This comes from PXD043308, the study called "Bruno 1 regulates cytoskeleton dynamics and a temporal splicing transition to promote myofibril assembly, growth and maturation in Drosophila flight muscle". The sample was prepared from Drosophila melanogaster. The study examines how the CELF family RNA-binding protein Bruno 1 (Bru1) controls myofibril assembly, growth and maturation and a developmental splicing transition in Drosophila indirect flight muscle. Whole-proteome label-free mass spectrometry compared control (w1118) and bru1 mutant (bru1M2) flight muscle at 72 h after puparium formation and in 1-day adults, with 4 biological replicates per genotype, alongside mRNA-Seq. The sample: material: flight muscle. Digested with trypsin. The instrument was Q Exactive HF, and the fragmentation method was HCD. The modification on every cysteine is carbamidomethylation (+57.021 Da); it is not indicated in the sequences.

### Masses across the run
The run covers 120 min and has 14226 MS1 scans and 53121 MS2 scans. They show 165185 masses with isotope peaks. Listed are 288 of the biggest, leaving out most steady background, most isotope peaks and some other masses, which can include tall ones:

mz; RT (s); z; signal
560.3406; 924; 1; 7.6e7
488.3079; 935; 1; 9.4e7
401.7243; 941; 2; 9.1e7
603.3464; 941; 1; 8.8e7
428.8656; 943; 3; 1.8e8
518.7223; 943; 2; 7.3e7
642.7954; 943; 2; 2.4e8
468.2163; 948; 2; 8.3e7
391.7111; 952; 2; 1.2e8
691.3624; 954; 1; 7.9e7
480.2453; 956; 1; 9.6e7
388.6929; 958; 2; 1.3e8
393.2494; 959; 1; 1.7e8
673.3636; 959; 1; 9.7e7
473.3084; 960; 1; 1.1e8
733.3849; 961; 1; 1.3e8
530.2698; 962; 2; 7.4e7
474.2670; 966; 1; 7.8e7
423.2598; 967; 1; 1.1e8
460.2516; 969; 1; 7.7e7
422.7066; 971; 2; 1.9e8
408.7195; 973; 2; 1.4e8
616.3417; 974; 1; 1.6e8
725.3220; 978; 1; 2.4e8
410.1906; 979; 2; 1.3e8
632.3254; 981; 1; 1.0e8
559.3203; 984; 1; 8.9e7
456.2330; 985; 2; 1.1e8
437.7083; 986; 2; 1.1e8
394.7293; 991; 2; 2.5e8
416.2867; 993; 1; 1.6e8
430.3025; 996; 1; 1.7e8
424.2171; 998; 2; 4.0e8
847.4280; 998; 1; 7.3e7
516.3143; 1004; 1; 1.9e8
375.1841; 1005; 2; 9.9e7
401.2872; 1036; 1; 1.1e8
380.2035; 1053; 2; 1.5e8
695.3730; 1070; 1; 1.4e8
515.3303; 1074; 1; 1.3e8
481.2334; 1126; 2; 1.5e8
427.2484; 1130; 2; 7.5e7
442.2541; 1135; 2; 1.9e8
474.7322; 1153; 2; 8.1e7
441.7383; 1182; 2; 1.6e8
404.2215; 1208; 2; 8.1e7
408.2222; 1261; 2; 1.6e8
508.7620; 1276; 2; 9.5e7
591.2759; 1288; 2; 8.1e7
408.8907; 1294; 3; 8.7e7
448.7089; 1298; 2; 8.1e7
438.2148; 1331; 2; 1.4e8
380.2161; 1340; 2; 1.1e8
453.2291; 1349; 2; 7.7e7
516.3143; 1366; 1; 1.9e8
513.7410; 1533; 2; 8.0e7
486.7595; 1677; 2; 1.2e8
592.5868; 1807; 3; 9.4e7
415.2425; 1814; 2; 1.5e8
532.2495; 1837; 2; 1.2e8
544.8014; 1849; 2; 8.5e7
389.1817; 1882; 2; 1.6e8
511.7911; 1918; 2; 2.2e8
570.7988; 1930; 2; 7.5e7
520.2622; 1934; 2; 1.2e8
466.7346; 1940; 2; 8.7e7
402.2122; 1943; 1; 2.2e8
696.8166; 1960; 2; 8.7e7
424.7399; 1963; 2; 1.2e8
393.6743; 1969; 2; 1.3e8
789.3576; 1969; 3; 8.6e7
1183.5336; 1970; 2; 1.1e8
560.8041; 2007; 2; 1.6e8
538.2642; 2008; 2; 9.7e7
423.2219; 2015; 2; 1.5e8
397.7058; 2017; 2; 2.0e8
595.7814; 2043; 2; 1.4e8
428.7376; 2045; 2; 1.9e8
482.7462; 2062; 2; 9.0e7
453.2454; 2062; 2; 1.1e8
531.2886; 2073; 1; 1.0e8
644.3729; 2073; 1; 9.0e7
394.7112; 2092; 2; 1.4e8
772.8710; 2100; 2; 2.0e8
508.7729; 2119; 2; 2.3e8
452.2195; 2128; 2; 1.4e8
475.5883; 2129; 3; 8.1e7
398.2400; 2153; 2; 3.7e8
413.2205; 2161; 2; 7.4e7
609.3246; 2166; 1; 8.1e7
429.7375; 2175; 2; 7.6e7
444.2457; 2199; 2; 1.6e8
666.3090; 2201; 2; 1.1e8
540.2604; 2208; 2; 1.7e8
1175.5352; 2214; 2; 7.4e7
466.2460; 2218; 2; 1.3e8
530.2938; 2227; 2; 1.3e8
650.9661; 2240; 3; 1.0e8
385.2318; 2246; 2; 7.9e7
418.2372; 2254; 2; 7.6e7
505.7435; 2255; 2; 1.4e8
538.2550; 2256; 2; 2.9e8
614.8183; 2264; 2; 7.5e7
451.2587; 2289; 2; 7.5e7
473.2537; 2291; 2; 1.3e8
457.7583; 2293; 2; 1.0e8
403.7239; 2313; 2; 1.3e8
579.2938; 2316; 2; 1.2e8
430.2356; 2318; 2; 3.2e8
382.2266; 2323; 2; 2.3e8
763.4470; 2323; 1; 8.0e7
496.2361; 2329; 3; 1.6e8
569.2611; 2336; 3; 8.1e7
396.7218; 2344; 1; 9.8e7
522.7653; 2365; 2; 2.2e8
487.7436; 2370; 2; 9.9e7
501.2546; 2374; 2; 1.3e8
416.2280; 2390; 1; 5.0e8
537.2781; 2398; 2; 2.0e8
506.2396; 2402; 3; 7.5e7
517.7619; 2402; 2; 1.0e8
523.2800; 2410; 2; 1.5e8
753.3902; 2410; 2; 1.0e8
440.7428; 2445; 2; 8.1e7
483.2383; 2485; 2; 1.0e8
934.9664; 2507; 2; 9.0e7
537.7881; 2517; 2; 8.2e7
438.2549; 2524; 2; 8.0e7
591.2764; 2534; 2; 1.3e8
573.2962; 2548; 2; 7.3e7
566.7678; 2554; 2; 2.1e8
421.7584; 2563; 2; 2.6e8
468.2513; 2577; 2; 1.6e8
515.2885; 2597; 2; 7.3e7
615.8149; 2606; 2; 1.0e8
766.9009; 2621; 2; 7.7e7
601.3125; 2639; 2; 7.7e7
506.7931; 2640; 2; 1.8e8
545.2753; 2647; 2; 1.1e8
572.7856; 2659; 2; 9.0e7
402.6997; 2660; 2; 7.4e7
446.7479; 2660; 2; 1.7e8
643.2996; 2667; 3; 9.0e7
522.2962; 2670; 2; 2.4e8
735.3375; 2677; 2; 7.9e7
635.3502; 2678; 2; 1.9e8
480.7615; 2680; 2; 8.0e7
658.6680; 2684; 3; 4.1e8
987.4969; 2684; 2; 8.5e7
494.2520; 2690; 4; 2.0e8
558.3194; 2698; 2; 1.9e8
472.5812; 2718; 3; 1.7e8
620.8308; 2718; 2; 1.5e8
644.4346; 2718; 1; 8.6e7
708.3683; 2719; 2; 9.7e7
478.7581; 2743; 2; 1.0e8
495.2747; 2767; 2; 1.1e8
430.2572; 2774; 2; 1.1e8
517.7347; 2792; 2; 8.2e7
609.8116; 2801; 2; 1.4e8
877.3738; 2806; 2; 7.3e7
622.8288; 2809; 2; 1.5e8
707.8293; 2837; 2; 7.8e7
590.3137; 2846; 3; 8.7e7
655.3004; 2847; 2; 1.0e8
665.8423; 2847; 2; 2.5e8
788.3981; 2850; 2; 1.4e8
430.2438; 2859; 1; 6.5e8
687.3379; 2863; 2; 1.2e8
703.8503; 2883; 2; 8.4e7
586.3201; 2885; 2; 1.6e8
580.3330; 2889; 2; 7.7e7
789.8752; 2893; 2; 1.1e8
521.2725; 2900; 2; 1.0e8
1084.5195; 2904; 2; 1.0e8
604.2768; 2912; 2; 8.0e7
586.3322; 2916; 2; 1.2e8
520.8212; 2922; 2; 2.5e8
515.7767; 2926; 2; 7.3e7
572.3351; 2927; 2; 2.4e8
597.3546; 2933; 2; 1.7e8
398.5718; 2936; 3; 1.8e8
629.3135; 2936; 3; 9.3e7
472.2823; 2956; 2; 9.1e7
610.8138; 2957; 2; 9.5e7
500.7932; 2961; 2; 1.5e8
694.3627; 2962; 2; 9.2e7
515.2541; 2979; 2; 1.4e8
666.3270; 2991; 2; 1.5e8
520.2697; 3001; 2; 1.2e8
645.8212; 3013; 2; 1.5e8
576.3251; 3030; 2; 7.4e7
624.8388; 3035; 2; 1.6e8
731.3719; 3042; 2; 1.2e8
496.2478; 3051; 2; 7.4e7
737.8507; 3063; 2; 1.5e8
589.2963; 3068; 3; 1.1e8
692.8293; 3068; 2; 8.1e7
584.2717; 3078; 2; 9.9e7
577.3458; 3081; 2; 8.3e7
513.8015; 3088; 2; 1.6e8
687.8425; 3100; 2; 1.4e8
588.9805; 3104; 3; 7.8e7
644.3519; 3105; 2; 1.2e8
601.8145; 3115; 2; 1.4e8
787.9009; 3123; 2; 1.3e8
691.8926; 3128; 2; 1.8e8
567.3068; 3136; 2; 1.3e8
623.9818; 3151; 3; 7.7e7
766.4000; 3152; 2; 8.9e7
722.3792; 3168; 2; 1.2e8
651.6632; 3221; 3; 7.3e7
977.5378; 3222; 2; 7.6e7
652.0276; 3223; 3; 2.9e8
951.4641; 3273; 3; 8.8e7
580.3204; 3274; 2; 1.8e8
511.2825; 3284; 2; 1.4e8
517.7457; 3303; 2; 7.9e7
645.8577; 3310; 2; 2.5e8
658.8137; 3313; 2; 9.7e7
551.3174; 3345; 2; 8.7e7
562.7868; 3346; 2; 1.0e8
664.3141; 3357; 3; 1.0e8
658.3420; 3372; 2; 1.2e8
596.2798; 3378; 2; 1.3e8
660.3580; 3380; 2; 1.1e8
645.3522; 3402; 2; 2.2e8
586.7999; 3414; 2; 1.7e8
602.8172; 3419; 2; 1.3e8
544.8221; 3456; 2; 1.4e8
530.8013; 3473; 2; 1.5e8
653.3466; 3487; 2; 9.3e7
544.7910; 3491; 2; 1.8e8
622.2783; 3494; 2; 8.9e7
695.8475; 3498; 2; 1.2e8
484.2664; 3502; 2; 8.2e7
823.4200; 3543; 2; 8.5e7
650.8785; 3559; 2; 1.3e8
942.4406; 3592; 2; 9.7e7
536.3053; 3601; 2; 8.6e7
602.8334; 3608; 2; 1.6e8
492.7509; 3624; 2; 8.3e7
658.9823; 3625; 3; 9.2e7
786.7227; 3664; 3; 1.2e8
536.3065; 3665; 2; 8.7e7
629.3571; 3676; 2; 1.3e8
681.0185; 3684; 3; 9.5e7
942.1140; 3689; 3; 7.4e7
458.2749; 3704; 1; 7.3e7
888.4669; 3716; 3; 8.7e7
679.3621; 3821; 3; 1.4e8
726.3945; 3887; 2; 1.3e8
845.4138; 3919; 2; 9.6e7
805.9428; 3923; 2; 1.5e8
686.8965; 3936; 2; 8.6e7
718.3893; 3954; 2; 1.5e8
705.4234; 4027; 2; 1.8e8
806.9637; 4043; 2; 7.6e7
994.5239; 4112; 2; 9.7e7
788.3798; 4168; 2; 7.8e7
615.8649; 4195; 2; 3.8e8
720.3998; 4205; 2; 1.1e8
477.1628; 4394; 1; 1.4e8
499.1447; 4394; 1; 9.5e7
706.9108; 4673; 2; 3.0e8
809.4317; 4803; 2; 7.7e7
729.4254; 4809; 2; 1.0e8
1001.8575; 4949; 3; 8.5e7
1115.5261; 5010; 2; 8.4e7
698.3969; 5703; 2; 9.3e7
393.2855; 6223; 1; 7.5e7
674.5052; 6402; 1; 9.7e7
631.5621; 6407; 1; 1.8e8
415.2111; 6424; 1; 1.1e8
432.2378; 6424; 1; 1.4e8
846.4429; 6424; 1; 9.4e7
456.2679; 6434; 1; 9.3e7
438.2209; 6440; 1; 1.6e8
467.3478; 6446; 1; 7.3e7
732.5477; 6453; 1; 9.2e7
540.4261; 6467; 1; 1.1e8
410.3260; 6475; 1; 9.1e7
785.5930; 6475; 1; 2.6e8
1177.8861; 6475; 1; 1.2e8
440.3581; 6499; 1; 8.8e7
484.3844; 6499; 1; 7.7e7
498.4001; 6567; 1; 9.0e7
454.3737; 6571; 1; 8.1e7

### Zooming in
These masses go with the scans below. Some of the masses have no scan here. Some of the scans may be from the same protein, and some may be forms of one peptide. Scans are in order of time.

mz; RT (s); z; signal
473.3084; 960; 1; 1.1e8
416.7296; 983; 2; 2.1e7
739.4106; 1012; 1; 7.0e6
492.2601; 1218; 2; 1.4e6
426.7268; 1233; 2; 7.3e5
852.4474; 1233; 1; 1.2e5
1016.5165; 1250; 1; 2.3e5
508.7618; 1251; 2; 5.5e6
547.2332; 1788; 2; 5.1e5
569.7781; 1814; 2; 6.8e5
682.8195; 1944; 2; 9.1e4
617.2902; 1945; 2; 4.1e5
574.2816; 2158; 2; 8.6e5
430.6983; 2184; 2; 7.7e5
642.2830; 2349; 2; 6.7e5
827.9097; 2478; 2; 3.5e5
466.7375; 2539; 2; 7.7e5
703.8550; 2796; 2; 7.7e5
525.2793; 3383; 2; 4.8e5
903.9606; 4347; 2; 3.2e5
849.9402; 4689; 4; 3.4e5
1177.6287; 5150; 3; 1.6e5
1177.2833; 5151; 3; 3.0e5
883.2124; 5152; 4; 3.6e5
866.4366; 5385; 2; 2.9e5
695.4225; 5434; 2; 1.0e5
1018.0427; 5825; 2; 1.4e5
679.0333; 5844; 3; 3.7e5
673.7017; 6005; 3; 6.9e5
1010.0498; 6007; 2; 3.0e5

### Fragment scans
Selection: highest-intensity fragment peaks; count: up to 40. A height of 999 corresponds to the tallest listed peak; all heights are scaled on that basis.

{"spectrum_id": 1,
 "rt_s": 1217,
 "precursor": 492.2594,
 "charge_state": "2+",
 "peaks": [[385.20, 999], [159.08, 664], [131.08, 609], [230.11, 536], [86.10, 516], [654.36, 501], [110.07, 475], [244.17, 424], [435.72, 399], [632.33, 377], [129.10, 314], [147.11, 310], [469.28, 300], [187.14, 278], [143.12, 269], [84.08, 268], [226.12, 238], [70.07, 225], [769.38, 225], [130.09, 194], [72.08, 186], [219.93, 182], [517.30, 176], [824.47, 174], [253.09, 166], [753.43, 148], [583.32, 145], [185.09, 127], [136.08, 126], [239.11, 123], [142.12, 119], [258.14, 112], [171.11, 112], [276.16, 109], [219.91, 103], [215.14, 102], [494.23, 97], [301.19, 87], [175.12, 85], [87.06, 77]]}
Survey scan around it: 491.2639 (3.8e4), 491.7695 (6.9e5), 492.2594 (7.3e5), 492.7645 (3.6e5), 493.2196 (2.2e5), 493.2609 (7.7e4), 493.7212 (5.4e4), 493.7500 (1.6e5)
Putative peptide: LTHDLQEK, probability 0.90
Source protein: Protein peanut (pnut, P40797)
Interpreted peaks:
147.11 y1+
276.16 y2+
517.30 y4+
632.33 y5+
769.38 y6+
385.20 y6++
435.72 y7++
215.14 b2+
129.10 y1-H2O+
130.09 y1-NH3+
258.14 y2-H2O+
187.14 a2+
239.11 internal TH
253.09 internal HD
494.23 internal HDLQ
84.08 immonium K-NH3
86.10 immonium L/I
110.07 immonium H

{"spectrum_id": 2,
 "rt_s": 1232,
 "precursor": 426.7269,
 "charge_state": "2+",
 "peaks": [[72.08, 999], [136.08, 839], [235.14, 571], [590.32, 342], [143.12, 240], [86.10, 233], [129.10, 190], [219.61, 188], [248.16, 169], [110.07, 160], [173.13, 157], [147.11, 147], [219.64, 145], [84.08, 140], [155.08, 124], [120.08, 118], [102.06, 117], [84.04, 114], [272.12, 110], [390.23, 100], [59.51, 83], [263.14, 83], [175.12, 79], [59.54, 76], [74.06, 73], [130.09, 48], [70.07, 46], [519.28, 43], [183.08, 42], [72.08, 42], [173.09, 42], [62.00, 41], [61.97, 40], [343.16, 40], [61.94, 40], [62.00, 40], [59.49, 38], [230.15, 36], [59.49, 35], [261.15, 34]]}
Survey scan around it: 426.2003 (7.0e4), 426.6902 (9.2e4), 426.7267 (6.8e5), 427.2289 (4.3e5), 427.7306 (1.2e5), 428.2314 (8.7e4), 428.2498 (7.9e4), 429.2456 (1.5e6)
Putative peptide: VYAEAATK, probability 0.99
Source protein: Phosphoacetylglucosamine mutase (nst, Q9VTZ4)
Interpreted peaks:
147.11 y1+
248.16 y2+
390.23 y4+
519.28 y5+
590.32 y6+
263.14 b2+
129.10 y1-H2O+
130.09 y1-NH3+
230.15 y2-H2O+
235.14 a2+
155.08 internal AT-H2O
173.09 internal AT
272.12 internal AEA
343.16 internal AEAA
72.08 immonium V
74.06 immonium T
84.04 immonium E-H2O
84.08 immonium K-NH3
102.06 immonium E
136.08 immonium Y

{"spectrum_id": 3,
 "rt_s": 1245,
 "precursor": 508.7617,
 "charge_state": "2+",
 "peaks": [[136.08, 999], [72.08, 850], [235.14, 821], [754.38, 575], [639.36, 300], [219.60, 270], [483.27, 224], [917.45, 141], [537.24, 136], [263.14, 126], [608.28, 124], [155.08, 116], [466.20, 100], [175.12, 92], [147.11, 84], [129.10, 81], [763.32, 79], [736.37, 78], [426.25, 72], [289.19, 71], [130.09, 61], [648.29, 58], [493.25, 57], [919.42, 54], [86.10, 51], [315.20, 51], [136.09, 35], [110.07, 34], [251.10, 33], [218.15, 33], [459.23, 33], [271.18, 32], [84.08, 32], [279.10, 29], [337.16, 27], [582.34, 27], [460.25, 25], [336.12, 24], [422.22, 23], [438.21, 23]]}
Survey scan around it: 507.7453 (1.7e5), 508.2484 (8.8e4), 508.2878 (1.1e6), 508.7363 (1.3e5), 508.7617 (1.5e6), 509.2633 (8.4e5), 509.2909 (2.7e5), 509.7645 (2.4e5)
Putative peptide: VYDGVGHAAK, probability 0.99
Source protein: GH25683p (Dmel\CG4239, Q9VXG9)
Interpreted peaks:
147.11 y1+
218.15 y2+
289.19 y3+
426.25 y4+
483.27 y5+
582.34 y6+
639.36 y7+
754.38 y8+
917.45 y9+
459.23 y9++
263.14 b2+
129.10 y1-H2O+
130.09 y1-NH3+
271.18 y3-H2O+
736.37 y8-H2O+
235.14 a2+
251.10 internal YD-CO
279.10 internal YD
336.12 internal YDG
337.16 internal GHAA
72.08 immonium V
84.08 immonium K-NH3
110.07 immonium H
136.08 immonium Y

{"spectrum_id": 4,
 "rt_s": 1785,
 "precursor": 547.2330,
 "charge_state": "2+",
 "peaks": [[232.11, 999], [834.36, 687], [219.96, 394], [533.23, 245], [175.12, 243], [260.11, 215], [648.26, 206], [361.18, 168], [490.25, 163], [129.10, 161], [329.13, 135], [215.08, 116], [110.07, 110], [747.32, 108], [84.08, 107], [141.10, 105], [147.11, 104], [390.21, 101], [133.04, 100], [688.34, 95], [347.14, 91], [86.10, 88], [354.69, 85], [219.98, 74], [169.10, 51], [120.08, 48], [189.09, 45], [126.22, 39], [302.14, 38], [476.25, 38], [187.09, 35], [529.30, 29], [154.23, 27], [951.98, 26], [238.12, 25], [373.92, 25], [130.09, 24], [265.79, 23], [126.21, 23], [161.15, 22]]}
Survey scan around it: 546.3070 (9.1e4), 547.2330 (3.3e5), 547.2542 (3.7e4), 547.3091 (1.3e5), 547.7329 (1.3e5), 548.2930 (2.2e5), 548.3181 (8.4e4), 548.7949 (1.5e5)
Putative peptide: CVSVDGDADR, probability 0.99
Source protein: Phosphoacetylglucosamine mutase (nst, Q9VTZ4)
Interpreted peaks:
175.12 y1+
361.18 y3+
533.23 y5+
648.26 y6+
747.32 y7+
834.36 y8+
260.11 b2+
347.14 b3+
329.13 b3-H2O+
133.04 a1+
232.11 a2+
302.14 internal SVD

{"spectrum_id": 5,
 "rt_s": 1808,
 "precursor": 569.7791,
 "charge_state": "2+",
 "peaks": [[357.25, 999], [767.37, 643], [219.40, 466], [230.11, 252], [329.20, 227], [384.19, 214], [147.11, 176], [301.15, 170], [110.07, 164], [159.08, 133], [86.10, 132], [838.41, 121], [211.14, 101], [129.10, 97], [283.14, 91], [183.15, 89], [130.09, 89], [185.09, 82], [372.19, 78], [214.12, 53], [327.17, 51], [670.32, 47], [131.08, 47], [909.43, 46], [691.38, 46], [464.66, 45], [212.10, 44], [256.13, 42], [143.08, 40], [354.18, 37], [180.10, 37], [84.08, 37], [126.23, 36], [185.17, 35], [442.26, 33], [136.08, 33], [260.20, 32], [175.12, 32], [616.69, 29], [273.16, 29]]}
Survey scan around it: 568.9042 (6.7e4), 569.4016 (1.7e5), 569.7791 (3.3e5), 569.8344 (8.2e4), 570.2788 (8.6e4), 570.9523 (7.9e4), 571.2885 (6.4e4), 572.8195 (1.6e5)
Putative peptide: not identified

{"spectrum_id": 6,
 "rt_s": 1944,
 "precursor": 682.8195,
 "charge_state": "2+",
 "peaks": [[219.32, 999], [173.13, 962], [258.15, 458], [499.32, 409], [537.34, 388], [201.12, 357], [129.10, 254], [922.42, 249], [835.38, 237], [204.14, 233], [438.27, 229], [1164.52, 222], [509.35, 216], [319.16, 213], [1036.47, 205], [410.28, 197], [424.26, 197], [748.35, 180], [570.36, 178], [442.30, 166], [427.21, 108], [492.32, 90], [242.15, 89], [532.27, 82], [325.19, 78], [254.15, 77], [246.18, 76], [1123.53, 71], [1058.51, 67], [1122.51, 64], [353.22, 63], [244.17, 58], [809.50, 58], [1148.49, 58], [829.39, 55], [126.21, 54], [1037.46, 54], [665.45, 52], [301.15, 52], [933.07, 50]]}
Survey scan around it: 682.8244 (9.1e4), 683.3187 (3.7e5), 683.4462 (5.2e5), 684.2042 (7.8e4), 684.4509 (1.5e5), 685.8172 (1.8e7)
Putative peptide: SLGANSSTDNVDGK, probability 0.99
Source protein: Protein peanut (pnut, P40797)
Interpreted peaks:
204.14 y2+
319.16 y3+
532.27 y5+
748.35 y7+
835.38 y8+
922.42 y9+
1036.47 y10+
1164.52 y12+
201.12 b2+
258.15 b3+
129.10 y1-H2O+
301.15 y3-H2O+
173.13 a2+
242.15 internal LGA

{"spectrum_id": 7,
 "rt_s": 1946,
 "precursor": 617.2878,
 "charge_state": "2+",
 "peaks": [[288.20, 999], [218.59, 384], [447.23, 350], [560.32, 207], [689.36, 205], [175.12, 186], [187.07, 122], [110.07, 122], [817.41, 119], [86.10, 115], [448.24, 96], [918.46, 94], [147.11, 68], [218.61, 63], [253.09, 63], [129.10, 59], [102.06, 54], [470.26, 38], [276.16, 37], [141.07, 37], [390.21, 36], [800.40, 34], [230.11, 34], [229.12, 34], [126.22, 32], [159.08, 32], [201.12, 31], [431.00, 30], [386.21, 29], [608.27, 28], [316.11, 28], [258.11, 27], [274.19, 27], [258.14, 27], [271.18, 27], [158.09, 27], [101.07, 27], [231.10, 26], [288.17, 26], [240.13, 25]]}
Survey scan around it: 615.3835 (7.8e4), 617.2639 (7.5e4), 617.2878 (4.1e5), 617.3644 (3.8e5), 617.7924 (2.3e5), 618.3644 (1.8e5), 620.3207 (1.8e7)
Putative peptide: ADETQEIGGTGR, probability 0.99
Source protein: PTB domain-containing adapter protein ced-6 (ced-6, Q7JUY7)
Interpreted peaks:
175.12 y1+
390.21 y4+
447.23 y5+
560.32 y6+
689.36 y7+
817.41 y8+
918.46 y9+
187.07 b2+
316.11 b3+
158.09 y1-NH3+
800.40 y8-NH3+
159.08 a2+
86.10 immonium L/I
101.07 immonium Q
102.06 immonium E

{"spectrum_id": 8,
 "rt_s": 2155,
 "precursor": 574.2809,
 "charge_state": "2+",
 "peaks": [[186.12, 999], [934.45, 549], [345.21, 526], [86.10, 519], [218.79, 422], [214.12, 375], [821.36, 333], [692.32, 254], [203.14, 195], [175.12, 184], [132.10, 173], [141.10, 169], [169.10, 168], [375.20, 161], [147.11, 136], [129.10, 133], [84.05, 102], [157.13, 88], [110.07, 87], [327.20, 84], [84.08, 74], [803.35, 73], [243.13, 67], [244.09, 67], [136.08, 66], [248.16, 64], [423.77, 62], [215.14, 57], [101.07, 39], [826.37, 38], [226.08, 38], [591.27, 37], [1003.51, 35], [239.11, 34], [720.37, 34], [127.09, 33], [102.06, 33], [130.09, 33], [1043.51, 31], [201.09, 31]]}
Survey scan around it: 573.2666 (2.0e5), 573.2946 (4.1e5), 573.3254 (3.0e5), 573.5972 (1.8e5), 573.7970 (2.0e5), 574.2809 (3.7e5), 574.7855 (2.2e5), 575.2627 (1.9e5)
Putative peptide: NVIETTDAER, probability 0.99
Source protein: Phosphoacetylglucosamine mutase (nst, Q9VTZ4)
Interpreted peaks:
175.12 y1+
375.20 y3+
591.27 y5+
692.32 y6+
821.36 y7+
934.45 y8+
214.12 b2+
327.20 b3+
803.35 y7-H2O+
186.12 a2+
201.09 internal AE
215.14 internal IE-CO
243.13 internal IE
84.05 immonium E-H2O
86.10 immonium L/I
102.06 immonium E

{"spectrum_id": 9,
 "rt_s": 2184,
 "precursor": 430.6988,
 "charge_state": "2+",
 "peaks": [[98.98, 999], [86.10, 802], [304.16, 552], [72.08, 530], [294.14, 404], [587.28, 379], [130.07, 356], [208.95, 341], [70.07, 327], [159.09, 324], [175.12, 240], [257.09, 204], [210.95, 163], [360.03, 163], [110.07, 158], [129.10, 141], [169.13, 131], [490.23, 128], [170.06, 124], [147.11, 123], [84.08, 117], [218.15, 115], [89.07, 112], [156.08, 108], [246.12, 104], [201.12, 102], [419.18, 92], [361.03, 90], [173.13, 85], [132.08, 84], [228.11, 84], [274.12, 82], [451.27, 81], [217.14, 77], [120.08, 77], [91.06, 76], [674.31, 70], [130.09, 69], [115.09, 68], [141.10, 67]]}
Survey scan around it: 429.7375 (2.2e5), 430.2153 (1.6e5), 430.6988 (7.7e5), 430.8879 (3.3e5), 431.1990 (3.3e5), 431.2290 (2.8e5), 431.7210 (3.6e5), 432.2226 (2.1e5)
Putative peptide: WSPADER, probability 0.99
Source protein: Putative inorganic phosphate cotransporter (MFS14, Q8MRP7)
Interpreted peaks:
175.12 y1+
304.16 y2+
490.23 y4+
587.28 y5+
294.14 y5++
674.31 y6+
274.12 b2+
246.12 a2+
70.07 immonium P
159.09 immonium W

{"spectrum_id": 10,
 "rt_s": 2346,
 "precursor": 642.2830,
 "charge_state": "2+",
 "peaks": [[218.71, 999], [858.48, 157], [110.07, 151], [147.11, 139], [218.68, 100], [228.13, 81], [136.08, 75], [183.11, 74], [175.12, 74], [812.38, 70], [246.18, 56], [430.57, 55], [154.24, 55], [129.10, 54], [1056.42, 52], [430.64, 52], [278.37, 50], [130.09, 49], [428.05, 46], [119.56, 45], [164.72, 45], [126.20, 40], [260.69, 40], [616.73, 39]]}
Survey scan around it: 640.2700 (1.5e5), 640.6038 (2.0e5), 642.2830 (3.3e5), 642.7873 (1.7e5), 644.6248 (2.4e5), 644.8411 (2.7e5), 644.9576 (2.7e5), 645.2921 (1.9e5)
Putative peptide: INEDCGADYVK, probability 0.90
Source protein: Phosphoacetylglucosamine mutase (nst, Q9VTZ4)
Interpreted peaks:
147.11 y1+
246.18 y2+
812.38 y7+
1056.42 y9+
228.13 b2+
129.10 y1-H2O+
130.09 y1-NH3+
136.08 immonium Y

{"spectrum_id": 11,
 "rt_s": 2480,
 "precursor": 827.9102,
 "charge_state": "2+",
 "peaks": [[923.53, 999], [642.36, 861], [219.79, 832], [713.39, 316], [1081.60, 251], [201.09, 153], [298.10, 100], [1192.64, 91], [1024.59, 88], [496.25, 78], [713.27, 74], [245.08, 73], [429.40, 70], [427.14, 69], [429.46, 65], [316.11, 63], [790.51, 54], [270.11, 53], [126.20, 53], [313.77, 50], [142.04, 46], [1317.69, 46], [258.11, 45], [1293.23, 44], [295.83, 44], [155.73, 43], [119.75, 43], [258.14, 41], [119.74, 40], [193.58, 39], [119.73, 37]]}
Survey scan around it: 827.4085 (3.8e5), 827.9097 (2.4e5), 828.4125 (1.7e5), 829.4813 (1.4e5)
Putative peptide: EDAEQGTPLAPNGQVK selected as M+1, probability 0.90
Source protein: Putative inorganic phosphate cotransporter (MFS14, Q8MRP7)
Interpreted peaks:
642.36 y6+
713.39 y7+
923.53 y9+
1024.59 y10+
1081.60 y11+
245.08 b2+
316.11 b3+
1192.64 y12-NH3+
298.10 b3-H2O+
427.14 b4-H2O+
713.27 b7-H2O+
201.09 internal AE
258.11 internal EQ
496.25 internal PNGQV

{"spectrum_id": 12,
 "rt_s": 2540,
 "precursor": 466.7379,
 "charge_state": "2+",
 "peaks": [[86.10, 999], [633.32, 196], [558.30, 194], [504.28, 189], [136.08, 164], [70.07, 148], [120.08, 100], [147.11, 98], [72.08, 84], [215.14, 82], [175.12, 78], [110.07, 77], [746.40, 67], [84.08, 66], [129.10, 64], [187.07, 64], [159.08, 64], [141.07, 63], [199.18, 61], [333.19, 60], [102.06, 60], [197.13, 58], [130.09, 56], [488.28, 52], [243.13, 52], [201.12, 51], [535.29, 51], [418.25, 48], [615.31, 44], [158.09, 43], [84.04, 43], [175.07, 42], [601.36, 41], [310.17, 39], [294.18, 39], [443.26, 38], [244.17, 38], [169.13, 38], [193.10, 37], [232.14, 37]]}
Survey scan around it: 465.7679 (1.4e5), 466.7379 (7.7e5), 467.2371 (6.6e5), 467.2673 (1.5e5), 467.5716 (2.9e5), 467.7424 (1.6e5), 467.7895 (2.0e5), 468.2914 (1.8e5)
Putative peptide: DSELELAR, probability 0.90
Source protein: Protein peanut (pnut, P40797)
Interpreted peaks:
175.12 y1+
488.28 y4+
601.36 y5+
158.09 y1-NH3+
175.07 a2+
84.04 immonium E-H2O
86.10 immonium L/I
102.06 immonium E

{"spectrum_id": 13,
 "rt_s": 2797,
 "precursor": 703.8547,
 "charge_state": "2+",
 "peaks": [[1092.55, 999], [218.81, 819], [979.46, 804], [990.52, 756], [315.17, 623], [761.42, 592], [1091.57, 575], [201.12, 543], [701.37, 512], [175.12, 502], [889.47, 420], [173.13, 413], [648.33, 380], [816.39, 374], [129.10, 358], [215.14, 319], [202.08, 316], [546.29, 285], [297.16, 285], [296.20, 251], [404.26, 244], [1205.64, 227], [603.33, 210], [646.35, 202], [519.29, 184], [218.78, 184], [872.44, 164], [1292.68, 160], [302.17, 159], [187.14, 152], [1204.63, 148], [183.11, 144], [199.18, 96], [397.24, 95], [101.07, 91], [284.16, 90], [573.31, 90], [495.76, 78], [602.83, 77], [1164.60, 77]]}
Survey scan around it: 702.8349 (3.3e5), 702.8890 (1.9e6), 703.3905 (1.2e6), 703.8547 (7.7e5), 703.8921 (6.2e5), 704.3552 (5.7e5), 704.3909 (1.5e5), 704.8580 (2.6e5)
Putative peptide: NSIIYDGANGVGAR, probability 0.99
Source protein: Phosphoacetylglucosamine mutase (nst, Q9VTZ4)
Interpreted peaks:
175.12 y1+
573.31 y6+
701.37 y8+
816.39 y9+
979.46 y10+
1092.55 y11+
1205.64 y12+
1292.68 y13+
202.08 b2+
315.17 b3+
297.16 b3-H2O+
Probable co-eluting peptide: ISLTTQLEDTKR (2+), giving b2+ 201.12, y3+ 404.26, y4+ 519.29, y5+ 648.33, y6+ 761.42, y7+ 889.47, y8+ 990.52, y9+ 1091.57

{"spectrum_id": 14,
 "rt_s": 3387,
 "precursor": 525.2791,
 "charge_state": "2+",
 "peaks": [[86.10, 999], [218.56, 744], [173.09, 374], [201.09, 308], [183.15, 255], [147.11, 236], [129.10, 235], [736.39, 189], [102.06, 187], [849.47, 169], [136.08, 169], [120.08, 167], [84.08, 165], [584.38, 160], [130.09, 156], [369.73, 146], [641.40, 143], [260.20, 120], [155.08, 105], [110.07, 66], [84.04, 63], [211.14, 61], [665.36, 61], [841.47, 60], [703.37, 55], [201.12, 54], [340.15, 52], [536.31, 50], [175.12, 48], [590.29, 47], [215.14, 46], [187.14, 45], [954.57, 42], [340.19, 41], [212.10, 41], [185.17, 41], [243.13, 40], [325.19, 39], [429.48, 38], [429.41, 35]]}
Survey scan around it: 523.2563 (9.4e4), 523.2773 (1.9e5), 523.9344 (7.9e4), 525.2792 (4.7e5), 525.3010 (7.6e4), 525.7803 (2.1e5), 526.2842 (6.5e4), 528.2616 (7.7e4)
Putative peptide: AELAEEFLK, probability 0.99
Source protein: Ubiquitin-conjugating enzyme E2-18 kDa (Ubc10, Q7K738)
Interpreted peaks:
147.11 y1+
260.20 y2+
536.31 y4+
665.36 y5+
736.39 y6+
849.47 y7+
201.09 b2+
129.10 y1-H2O+
130.09 y1-NH3+
173.09 a2+
215.14 internal EL-CO
243.13 internal EL
84.04 immonium E-H2O
84.08 immonium K-NH3
86.10 immonium L/I
102.06 immonium E
120.08 immonium F

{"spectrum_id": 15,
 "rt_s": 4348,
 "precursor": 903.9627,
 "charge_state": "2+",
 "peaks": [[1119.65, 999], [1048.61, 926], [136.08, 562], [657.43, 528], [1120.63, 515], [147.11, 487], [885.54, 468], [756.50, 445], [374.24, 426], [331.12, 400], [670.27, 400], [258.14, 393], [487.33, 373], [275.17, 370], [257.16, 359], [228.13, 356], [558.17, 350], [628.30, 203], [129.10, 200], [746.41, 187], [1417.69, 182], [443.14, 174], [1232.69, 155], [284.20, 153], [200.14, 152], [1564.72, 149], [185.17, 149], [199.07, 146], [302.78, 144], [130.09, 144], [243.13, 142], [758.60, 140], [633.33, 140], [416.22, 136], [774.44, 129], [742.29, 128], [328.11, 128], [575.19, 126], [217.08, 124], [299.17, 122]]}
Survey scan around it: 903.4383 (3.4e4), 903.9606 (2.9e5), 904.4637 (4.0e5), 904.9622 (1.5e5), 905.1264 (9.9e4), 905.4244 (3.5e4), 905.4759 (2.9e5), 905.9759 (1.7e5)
Putative peptide: EDTDNLAYEVGLLVQK, probability 0.99
Source protein: Phosphoacetylglucosamine mutase (nst, Q9VTZ4)
Interpreted peaks:
147.11 y1+
275.17 y2+
374.24 y3+
487.33 y4+
657.43 y6+
756.50 y7+
885.54 y8+
1048.61 y9+
1119.65 y10+
575.19 b5+
129.10 y1-H2O+
130.09 y1-NH3+
257.16 y2-H2O+
258.14 y2-NH3+
328.11 b3-H2O+
443.14 b4-H2O+
558.17 b5-NH3+
670.27 b6-H2O+
742.29 b7-NH3+
217.08 a2+
200.14 internal NL-CO
228.13 internal NL
284.20 internal GLL
299.17 internal NLA
331.12 internal TDN
136.08 immonium Y

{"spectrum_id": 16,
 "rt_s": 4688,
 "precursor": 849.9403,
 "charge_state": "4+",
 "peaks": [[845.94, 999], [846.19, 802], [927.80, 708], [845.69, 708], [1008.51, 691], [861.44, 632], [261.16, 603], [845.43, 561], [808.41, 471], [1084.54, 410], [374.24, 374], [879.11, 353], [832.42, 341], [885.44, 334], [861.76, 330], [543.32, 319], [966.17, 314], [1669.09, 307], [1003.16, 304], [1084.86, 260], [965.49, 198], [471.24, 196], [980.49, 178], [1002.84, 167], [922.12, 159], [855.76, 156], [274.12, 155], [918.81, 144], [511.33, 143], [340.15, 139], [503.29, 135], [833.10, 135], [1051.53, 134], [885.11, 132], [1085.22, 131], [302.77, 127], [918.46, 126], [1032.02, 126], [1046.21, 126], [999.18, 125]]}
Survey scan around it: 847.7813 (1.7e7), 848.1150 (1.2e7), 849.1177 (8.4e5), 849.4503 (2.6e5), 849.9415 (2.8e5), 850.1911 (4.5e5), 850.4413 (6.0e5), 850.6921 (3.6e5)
Putative peptide: unassigned

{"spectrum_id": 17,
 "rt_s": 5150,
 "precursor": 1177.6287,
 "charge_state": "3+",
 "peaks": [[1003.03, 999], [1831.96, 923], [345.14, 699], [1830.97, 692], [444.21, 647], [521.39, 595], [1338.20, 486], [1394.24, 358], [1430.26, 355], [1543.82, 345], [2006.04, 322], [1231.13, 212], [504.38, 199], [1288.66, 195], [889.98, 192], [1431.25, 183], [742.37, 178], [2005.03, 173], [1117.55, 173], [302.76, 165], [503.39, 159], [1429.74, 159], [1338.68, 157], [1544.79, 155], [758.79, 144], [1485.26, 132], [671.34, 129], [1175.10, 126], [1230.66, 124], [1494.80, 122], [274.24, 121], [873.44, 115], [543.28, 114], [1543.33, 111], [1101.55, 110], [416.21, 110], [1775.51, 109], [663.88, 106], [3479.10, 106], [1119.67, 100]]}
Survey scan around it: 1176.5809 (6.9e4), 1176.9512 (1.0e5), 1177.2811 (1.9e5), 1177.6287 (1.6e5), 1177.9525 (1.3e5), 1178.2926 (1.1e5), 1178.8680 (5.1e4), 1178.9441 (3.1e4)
Putative peptide: TDQVVQALVDLIN[+0.9840]DPEPEHPLRAELAEEFLK selected as M+1, probability 0.50 / TDQVVQALVDLINDPEPEHPLRAELAEEFLK selected as M+2, probability 0.40
Either deamidation, or the instrument picked a heavier isotope.
Source protein: Ubiquitin-conjugating enzyme E2-18 kDa (Ubc10, Q7K738)
Interpreted peaks (best match):
889.98 y15++
2005.03 y17+
1003.03 y17++
1231.13 y21++
1288.66 y22++
1338.20 y23++
1430.26 y25++
1543.82 y27++
345.14 b3+
444.21 b4+
543.28 b5+
671.34 b6+
742.37 b7+
1485.26 y26-H2O++
2006.04 y17+ M+1

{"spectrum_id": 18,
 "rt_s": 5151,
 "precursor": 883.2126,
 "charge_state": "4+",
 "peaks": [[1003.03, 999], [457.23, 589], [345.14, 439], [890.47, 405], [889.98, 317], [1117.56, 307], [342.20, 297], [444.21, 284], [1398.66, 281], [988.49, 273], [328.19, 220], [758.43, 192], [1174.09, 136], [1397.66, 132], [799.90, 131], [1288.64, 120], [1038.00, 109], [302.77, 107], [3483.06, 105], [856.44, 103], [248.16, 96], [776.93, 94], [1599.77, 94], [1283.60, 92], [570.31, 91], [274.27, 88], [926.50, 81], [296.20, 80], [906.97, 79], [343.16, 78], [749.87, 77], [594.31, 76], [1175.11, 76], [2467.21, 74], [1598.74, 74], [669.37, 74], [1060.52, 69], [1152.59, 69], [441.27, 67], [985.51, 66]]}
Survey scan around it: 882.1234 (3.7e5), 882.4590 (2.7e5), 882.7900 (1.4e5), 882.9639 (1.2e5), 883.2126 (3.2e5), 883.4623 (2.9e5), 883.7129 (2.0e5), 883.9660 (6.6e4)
Putative peptide: TDQVVQALVDLINDPEPEHPLRAELAEEFLK selected as M+1, probability 0.80 / TDQVVQ[+0.9840]ALVDLINDPEPEHPLRAELAEEFLK, probability 0.05
Either deamidation, or the instrument picked a heavier isotope.
Source protein: Ubiquitin-conjugating enzyme E2-18 kDa (Ubc10, Q7K738)
Interpreted peaks (best match):
776.93 y13++
889.98 y15++
1003.03 y17++
1060.52 y18++
1117.56 y19++
1174.09 y20++
345.14 b3+
444.21 b4+
594.31 y10-H2O++
328.19 internal LVD
342.20 internal DLI
343.16 internal DQV
441.27 internal LVDL
890.47 y15++ M+1

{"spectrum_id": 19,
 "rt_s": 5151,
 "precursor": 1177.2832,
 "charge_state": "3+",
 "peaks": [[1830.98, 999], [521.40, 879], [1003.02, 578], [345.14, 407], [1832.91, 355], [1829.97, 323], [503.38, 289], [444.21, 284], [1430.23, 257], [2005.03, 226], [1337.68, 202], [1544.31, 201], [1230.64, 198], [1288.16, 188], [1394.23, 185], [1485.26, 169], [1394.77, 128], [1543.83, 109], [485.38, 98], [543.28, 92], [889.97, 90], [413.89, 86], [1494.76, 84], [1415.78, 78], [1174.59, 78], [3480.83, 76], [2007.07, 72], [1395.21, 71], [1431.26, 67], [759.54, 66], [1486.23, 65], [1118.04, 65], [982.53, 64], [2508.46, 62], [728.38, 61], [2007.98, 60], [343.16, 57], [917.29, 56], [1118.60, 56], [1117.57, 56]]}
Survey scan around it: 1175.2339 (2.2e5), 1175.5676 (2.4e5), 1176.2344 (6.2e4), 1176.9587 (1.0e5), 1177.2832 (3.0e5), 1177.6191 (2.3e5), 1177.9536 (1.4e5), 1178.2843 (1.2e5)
Putative peptide: TDQVVQALVDLINDPEPEHPLRAELAEEFLK selected as M+1, probability 0.90
Source protein: Ubiquitin-conjugating enzyme E2-18 kDa (Ubc10, Q7K738)
Interpreted peaks:
1415.78 y12+
889.97 y15++
2005.03 y17+
1003.02 y17++
1117.57 y19++
1230.64 y21++
1288.16 y22++
1337.68 y23++
1394.23 y24++
345.14 b3+
444.21 b4+
543.28 b5+
1485.26 y26-NH3++
343.16 internal DQV

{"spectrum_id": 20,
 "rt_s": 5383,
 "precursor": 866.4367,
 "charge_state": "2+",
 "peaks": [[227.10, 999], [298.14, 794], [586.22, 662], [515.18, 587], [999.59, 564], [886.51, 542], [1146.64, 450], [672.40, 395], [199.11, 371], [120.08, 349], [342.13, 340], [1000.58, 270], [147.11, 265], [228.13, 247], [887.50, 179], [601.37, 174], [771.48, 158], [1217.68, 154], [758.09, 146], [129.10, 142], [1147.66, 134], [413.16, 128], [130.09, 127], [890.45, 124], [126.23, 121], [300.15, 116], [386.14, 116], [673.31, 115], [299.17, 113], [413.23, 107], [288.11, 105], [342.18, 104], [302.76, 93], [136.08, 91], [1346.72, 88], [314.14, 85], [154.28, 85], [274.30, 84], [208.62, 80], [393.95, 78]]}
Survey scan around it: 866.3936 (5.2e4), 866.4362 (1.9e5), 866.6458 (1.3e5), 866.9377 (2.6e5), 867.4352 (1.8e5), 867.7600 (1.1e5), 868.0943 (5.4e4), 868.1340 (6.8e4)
Putative peptide: [+42.0106]-MDPEAFLDVANQVIK, probability 0.99
Source protein: GH25683p (Dmel\CG4239, Q9VXG9)
Interpreted peaks:
147.11 y1+
601.37 y5+
672.40 y6+
771.48 y7+
886.51 y8+
999.59 y9+
1146.64 y10+
1217.68 y11+
1346.72 y12+
386.14 b3+
515.18 b4+
586.22 b5+
129.10 y1-H2O+
130.09 y1-NH3+
199.11 internal PE-CO
227.10 internal PE
228.13 internal QV
298.14 internal PEA
342.13 internal DPE
342.18 internal NQV
413.16 internal DPEA
673.31 internal PEAFLD
120.08 immonium F

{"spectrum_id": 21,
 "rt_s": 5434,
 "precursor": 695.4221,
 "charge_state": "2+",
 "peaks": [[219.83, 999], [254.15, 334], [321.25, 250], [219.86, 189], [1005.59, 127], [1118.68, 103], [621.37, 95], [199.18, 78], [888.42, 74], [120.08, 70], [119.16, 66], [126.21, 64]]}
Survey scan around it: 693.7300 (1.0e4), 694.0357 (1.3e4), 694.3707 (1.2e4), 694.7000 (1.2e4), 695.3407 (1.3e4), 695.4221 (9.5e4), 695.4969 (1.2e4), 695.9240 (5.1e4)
Putative peptide: ASLLASIIFVLDK, probability 0.90
Source protein: GH25683p (Dmel\CG4239, Q9VXG9)
Interpreted peaks:
621.37 y5+
1005.59 y9+
1118.68 y10+
254.15 b3-H2O+
120.08 immonium F

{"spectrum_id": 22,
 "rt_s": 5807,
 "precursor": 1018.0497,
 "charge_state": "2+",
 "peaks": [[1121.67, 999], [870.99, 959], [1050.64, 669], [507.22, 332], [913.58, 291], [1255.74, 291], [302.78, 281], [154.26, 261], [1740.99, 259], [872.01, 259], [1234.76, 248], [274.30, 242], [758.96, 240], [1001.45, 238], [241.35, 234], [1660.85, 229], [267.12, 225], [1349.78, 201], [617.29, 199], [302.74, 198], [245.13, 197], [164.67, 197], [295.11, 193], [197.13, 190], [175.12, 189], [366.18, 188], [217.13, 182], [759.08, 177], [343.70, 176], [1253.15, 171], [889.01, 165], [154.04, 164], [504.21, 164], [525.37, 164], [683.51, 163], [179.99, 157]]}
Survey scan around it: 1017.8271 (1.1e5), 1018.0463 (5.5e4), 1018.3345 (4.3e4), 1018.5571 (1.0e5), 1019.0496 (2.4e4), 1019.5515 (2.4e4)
Putative peptide: M[+15.9949]FPFFDIAHSLLAALAVR, probability 0.90
Source protein: GH25683p (Dmel\CG4239, Q9VXG9)
Interpreted peaks:
175.12 y1+
913.58 y9+
1050.64 y10+
1121.67 y11+
1234.76 y12+
1349.78 y13+
1740.99 y16+
870.99 y16++
295.11 b2+
267.12 a2+
217.13 internal FP-CO
245.13 internal FP
507.22 internal PFFD

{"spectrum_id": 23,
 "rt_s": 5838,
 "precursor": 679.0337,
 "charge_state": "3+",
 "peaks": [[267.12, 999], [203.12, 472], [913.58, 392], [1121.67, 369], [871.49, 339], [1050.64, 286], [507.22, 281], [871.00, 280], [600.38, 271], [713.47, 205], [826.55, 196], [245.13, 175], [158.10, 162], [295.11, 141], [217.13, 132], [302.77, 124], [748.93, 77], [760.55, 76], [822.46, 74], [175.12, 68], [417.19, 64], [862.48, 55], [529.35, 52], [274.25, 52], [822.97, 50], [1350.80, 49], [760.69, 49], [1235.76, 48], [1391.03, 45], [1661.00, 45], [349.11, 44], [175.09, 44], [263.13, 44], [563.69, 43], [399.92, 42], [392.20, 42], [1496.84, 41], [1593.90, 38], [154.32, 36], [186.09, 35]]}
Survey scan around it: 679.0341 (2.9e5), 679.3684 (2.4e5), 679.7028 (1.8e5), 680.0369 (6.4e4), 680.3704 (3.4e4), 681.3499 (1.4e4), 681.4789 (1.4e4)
The same neutral mass as scan 22, in a different charge state. Shared peaks include that scan's b2+, y1+, y9+, y10+, y11+ and y16++.
Putative peptide: M[+15.9949]FPFFDIAHSLLAALAVR, probability 0.99
Source protein: GH25683p (Dmel\CG4239, Q9VXG9)
Interpreted peaks:
175.12 y1+
529.35 y5+
600.38 y6+
713.47 y7+
826.55 y8+
913.58 y9+
1050.64 y10+
1121.67 y11+
1496.84 y14+
748.93 y14++
822.46 y15++
871.00 y16++
295.11 b2+
862.48 y16-NH3++
267.12 a2+
217.13 internal FP-CO
245.13 internal FP
392.20 internal FPF
507.22 internal PFFD
871.49 y16++ M+1

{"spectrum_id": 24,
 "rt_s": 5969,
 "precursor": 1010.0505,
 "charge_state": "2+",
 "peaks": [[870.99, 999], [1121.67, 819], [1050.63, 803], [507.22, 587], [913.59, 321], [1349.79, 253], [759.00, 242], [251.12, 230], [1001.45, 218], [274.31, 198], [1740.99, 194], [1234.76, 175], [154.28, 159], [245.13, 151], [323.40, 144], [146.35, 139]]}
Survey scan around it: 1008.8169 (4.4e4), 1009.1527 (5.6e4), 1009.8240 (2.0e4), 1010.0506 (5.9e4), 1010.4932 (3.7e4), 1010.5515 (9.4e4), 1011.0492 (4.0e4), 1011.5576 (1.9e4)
Against scan 23, the neutral mass is about 15.99 Da lighter. Shared peaks include scan 23's y9+, y10+, y11+ and y16++.
Putative peptide: MFPFFDIAHSLLAALAVR, probability 0.90
Source protein: GH25683p (Dmel\CG4239, Q9VXG9)
Interpreted peaks:
913.59 y9+
1050.63 y10+
1121.67 y11+
1234.76 y12+
1349.79 y13+
1740.99 y16+
870.99 y16++
251.12 a2+
245.13 internal FP
507.22 internal PFFD

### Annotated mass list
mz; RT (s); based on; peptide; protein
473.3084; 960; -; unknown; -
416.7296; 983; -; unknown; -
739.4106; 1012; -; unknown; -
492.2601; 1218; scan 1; LTHDLQEK; pnut
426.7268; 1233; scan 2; VYAEAATK; nst
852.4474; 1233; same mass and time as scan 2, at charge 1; VYAEAATK; nst
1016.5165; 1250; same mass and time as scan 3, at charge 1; VYDGVGHAAK; GH25683p (Q9VXG9)
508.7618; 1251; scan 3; VYDGVGHAAK; GH25683p (Q9VXG9)
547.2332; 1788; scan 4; CVSVDGDADR; nst
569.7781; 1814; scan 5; unknown; -
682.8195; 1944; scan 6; SLGANSSTDNVDGK; pnut
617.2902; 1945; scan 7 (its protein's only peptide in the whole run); ADETQEIGGTGR; ced-6 (rests on one peptide)
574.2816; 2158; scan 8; NVIETTDAER; nst
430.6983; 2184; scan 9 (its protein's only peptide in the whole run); WSPADER; MFS14 (rests on one peptide)
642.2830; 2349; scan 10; INEDCGADYVK; nst
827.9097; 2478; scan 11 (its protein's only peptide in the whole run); EDAEQGTPLAPNGQVK selected as M+1; MFS14 (rests on one peptide)
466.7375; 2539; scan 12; DSELELAR; pnut
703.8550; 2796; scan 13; NSIIYDGANGVGAR; nst
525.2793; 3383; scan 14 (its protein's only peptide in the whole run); AELAEEFLK; Ubc10 (rests on one peptide)
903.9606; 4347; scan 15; EDTDNLAYEVGLLVQK; nst
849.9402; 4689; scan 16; unknown; -
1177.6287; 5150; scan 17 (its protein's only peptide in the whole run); TDQVVQALVDLIN[+0.9840]DPEPEHPLRAELAEEFLK selected as M+1 (uncertain); Ubc10 (rests on one peptide)
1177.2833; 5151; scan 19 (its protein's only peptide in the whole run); TDQVVQALVDLINDPEPEHPLRAELAEEFLK selected as M+1; Ubc10 (rests on one peptide)
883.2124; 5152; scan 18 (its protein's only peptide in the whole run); TDQVVQALVDLINDPEPEHPLRAELAEEFLK selected as M+1 (uncertain); Ubc10 (rests on one peptide)
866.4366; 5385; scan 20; [+42.0106]-MDPEAFLDVANQVIK; GH25683p (Q9VXG9)
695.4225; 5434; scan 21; ASLLASIIFVLDK; GH25683p (Q9VXG9)
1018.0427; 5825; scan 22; M[+15.9949]FPFFDIAHSLLAALAVR; GH25683p (Q9VXG9)
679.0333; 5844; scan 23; M[+15.9949]FPFFDIAHSLLAALAVR; GH25683p (Q9VXG9)
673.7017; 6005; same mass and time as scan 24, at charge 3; MFPFFDIAHSLLAALAVR; GH25683p (Q9VXG9)
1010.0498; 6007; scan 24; MFPFFDIAHSLLAALAVR; GH25683p (Q9VXG9)

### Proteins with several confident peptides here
- Scans 1, 6 and 12: 3 peptides of Protein peanut (pnut, P40797). These scans cover residues 90-97, 465-472 and 517-530 of its 539 residues.
- Scans 2, 4, 8, 10, 13 and 15: 6 peptides of Phosphoacetylglucosamine mutase (nst, Q9VTZ4). These scans cover residues 210-223, 250-260, 279-288, 462-471 and 508-531 of its 549 residues.
- Scans 3, 20, 21, 22, 23 and 24: 4 peptides of GH25683p (Dmel\CG4239, Q9VXG9). These scans cover residues 1-15, 18-35, 129-138 and 188-200 of its 276 residues.
- Scans 9 and 11: 2 peptides of Putative inorganic phosphate cotransporter (MFS14, Q8MRP7). These scans cover residues 171-177 and 482-497 of its 497 residues.
- Scans 14, 17, 18 and 19: 2 peptides of Ubiquitin-conjugating enzyme E2-18 kDa (Ubc10, Q7K738). These scans cover residues 101-131 of its 154 residues.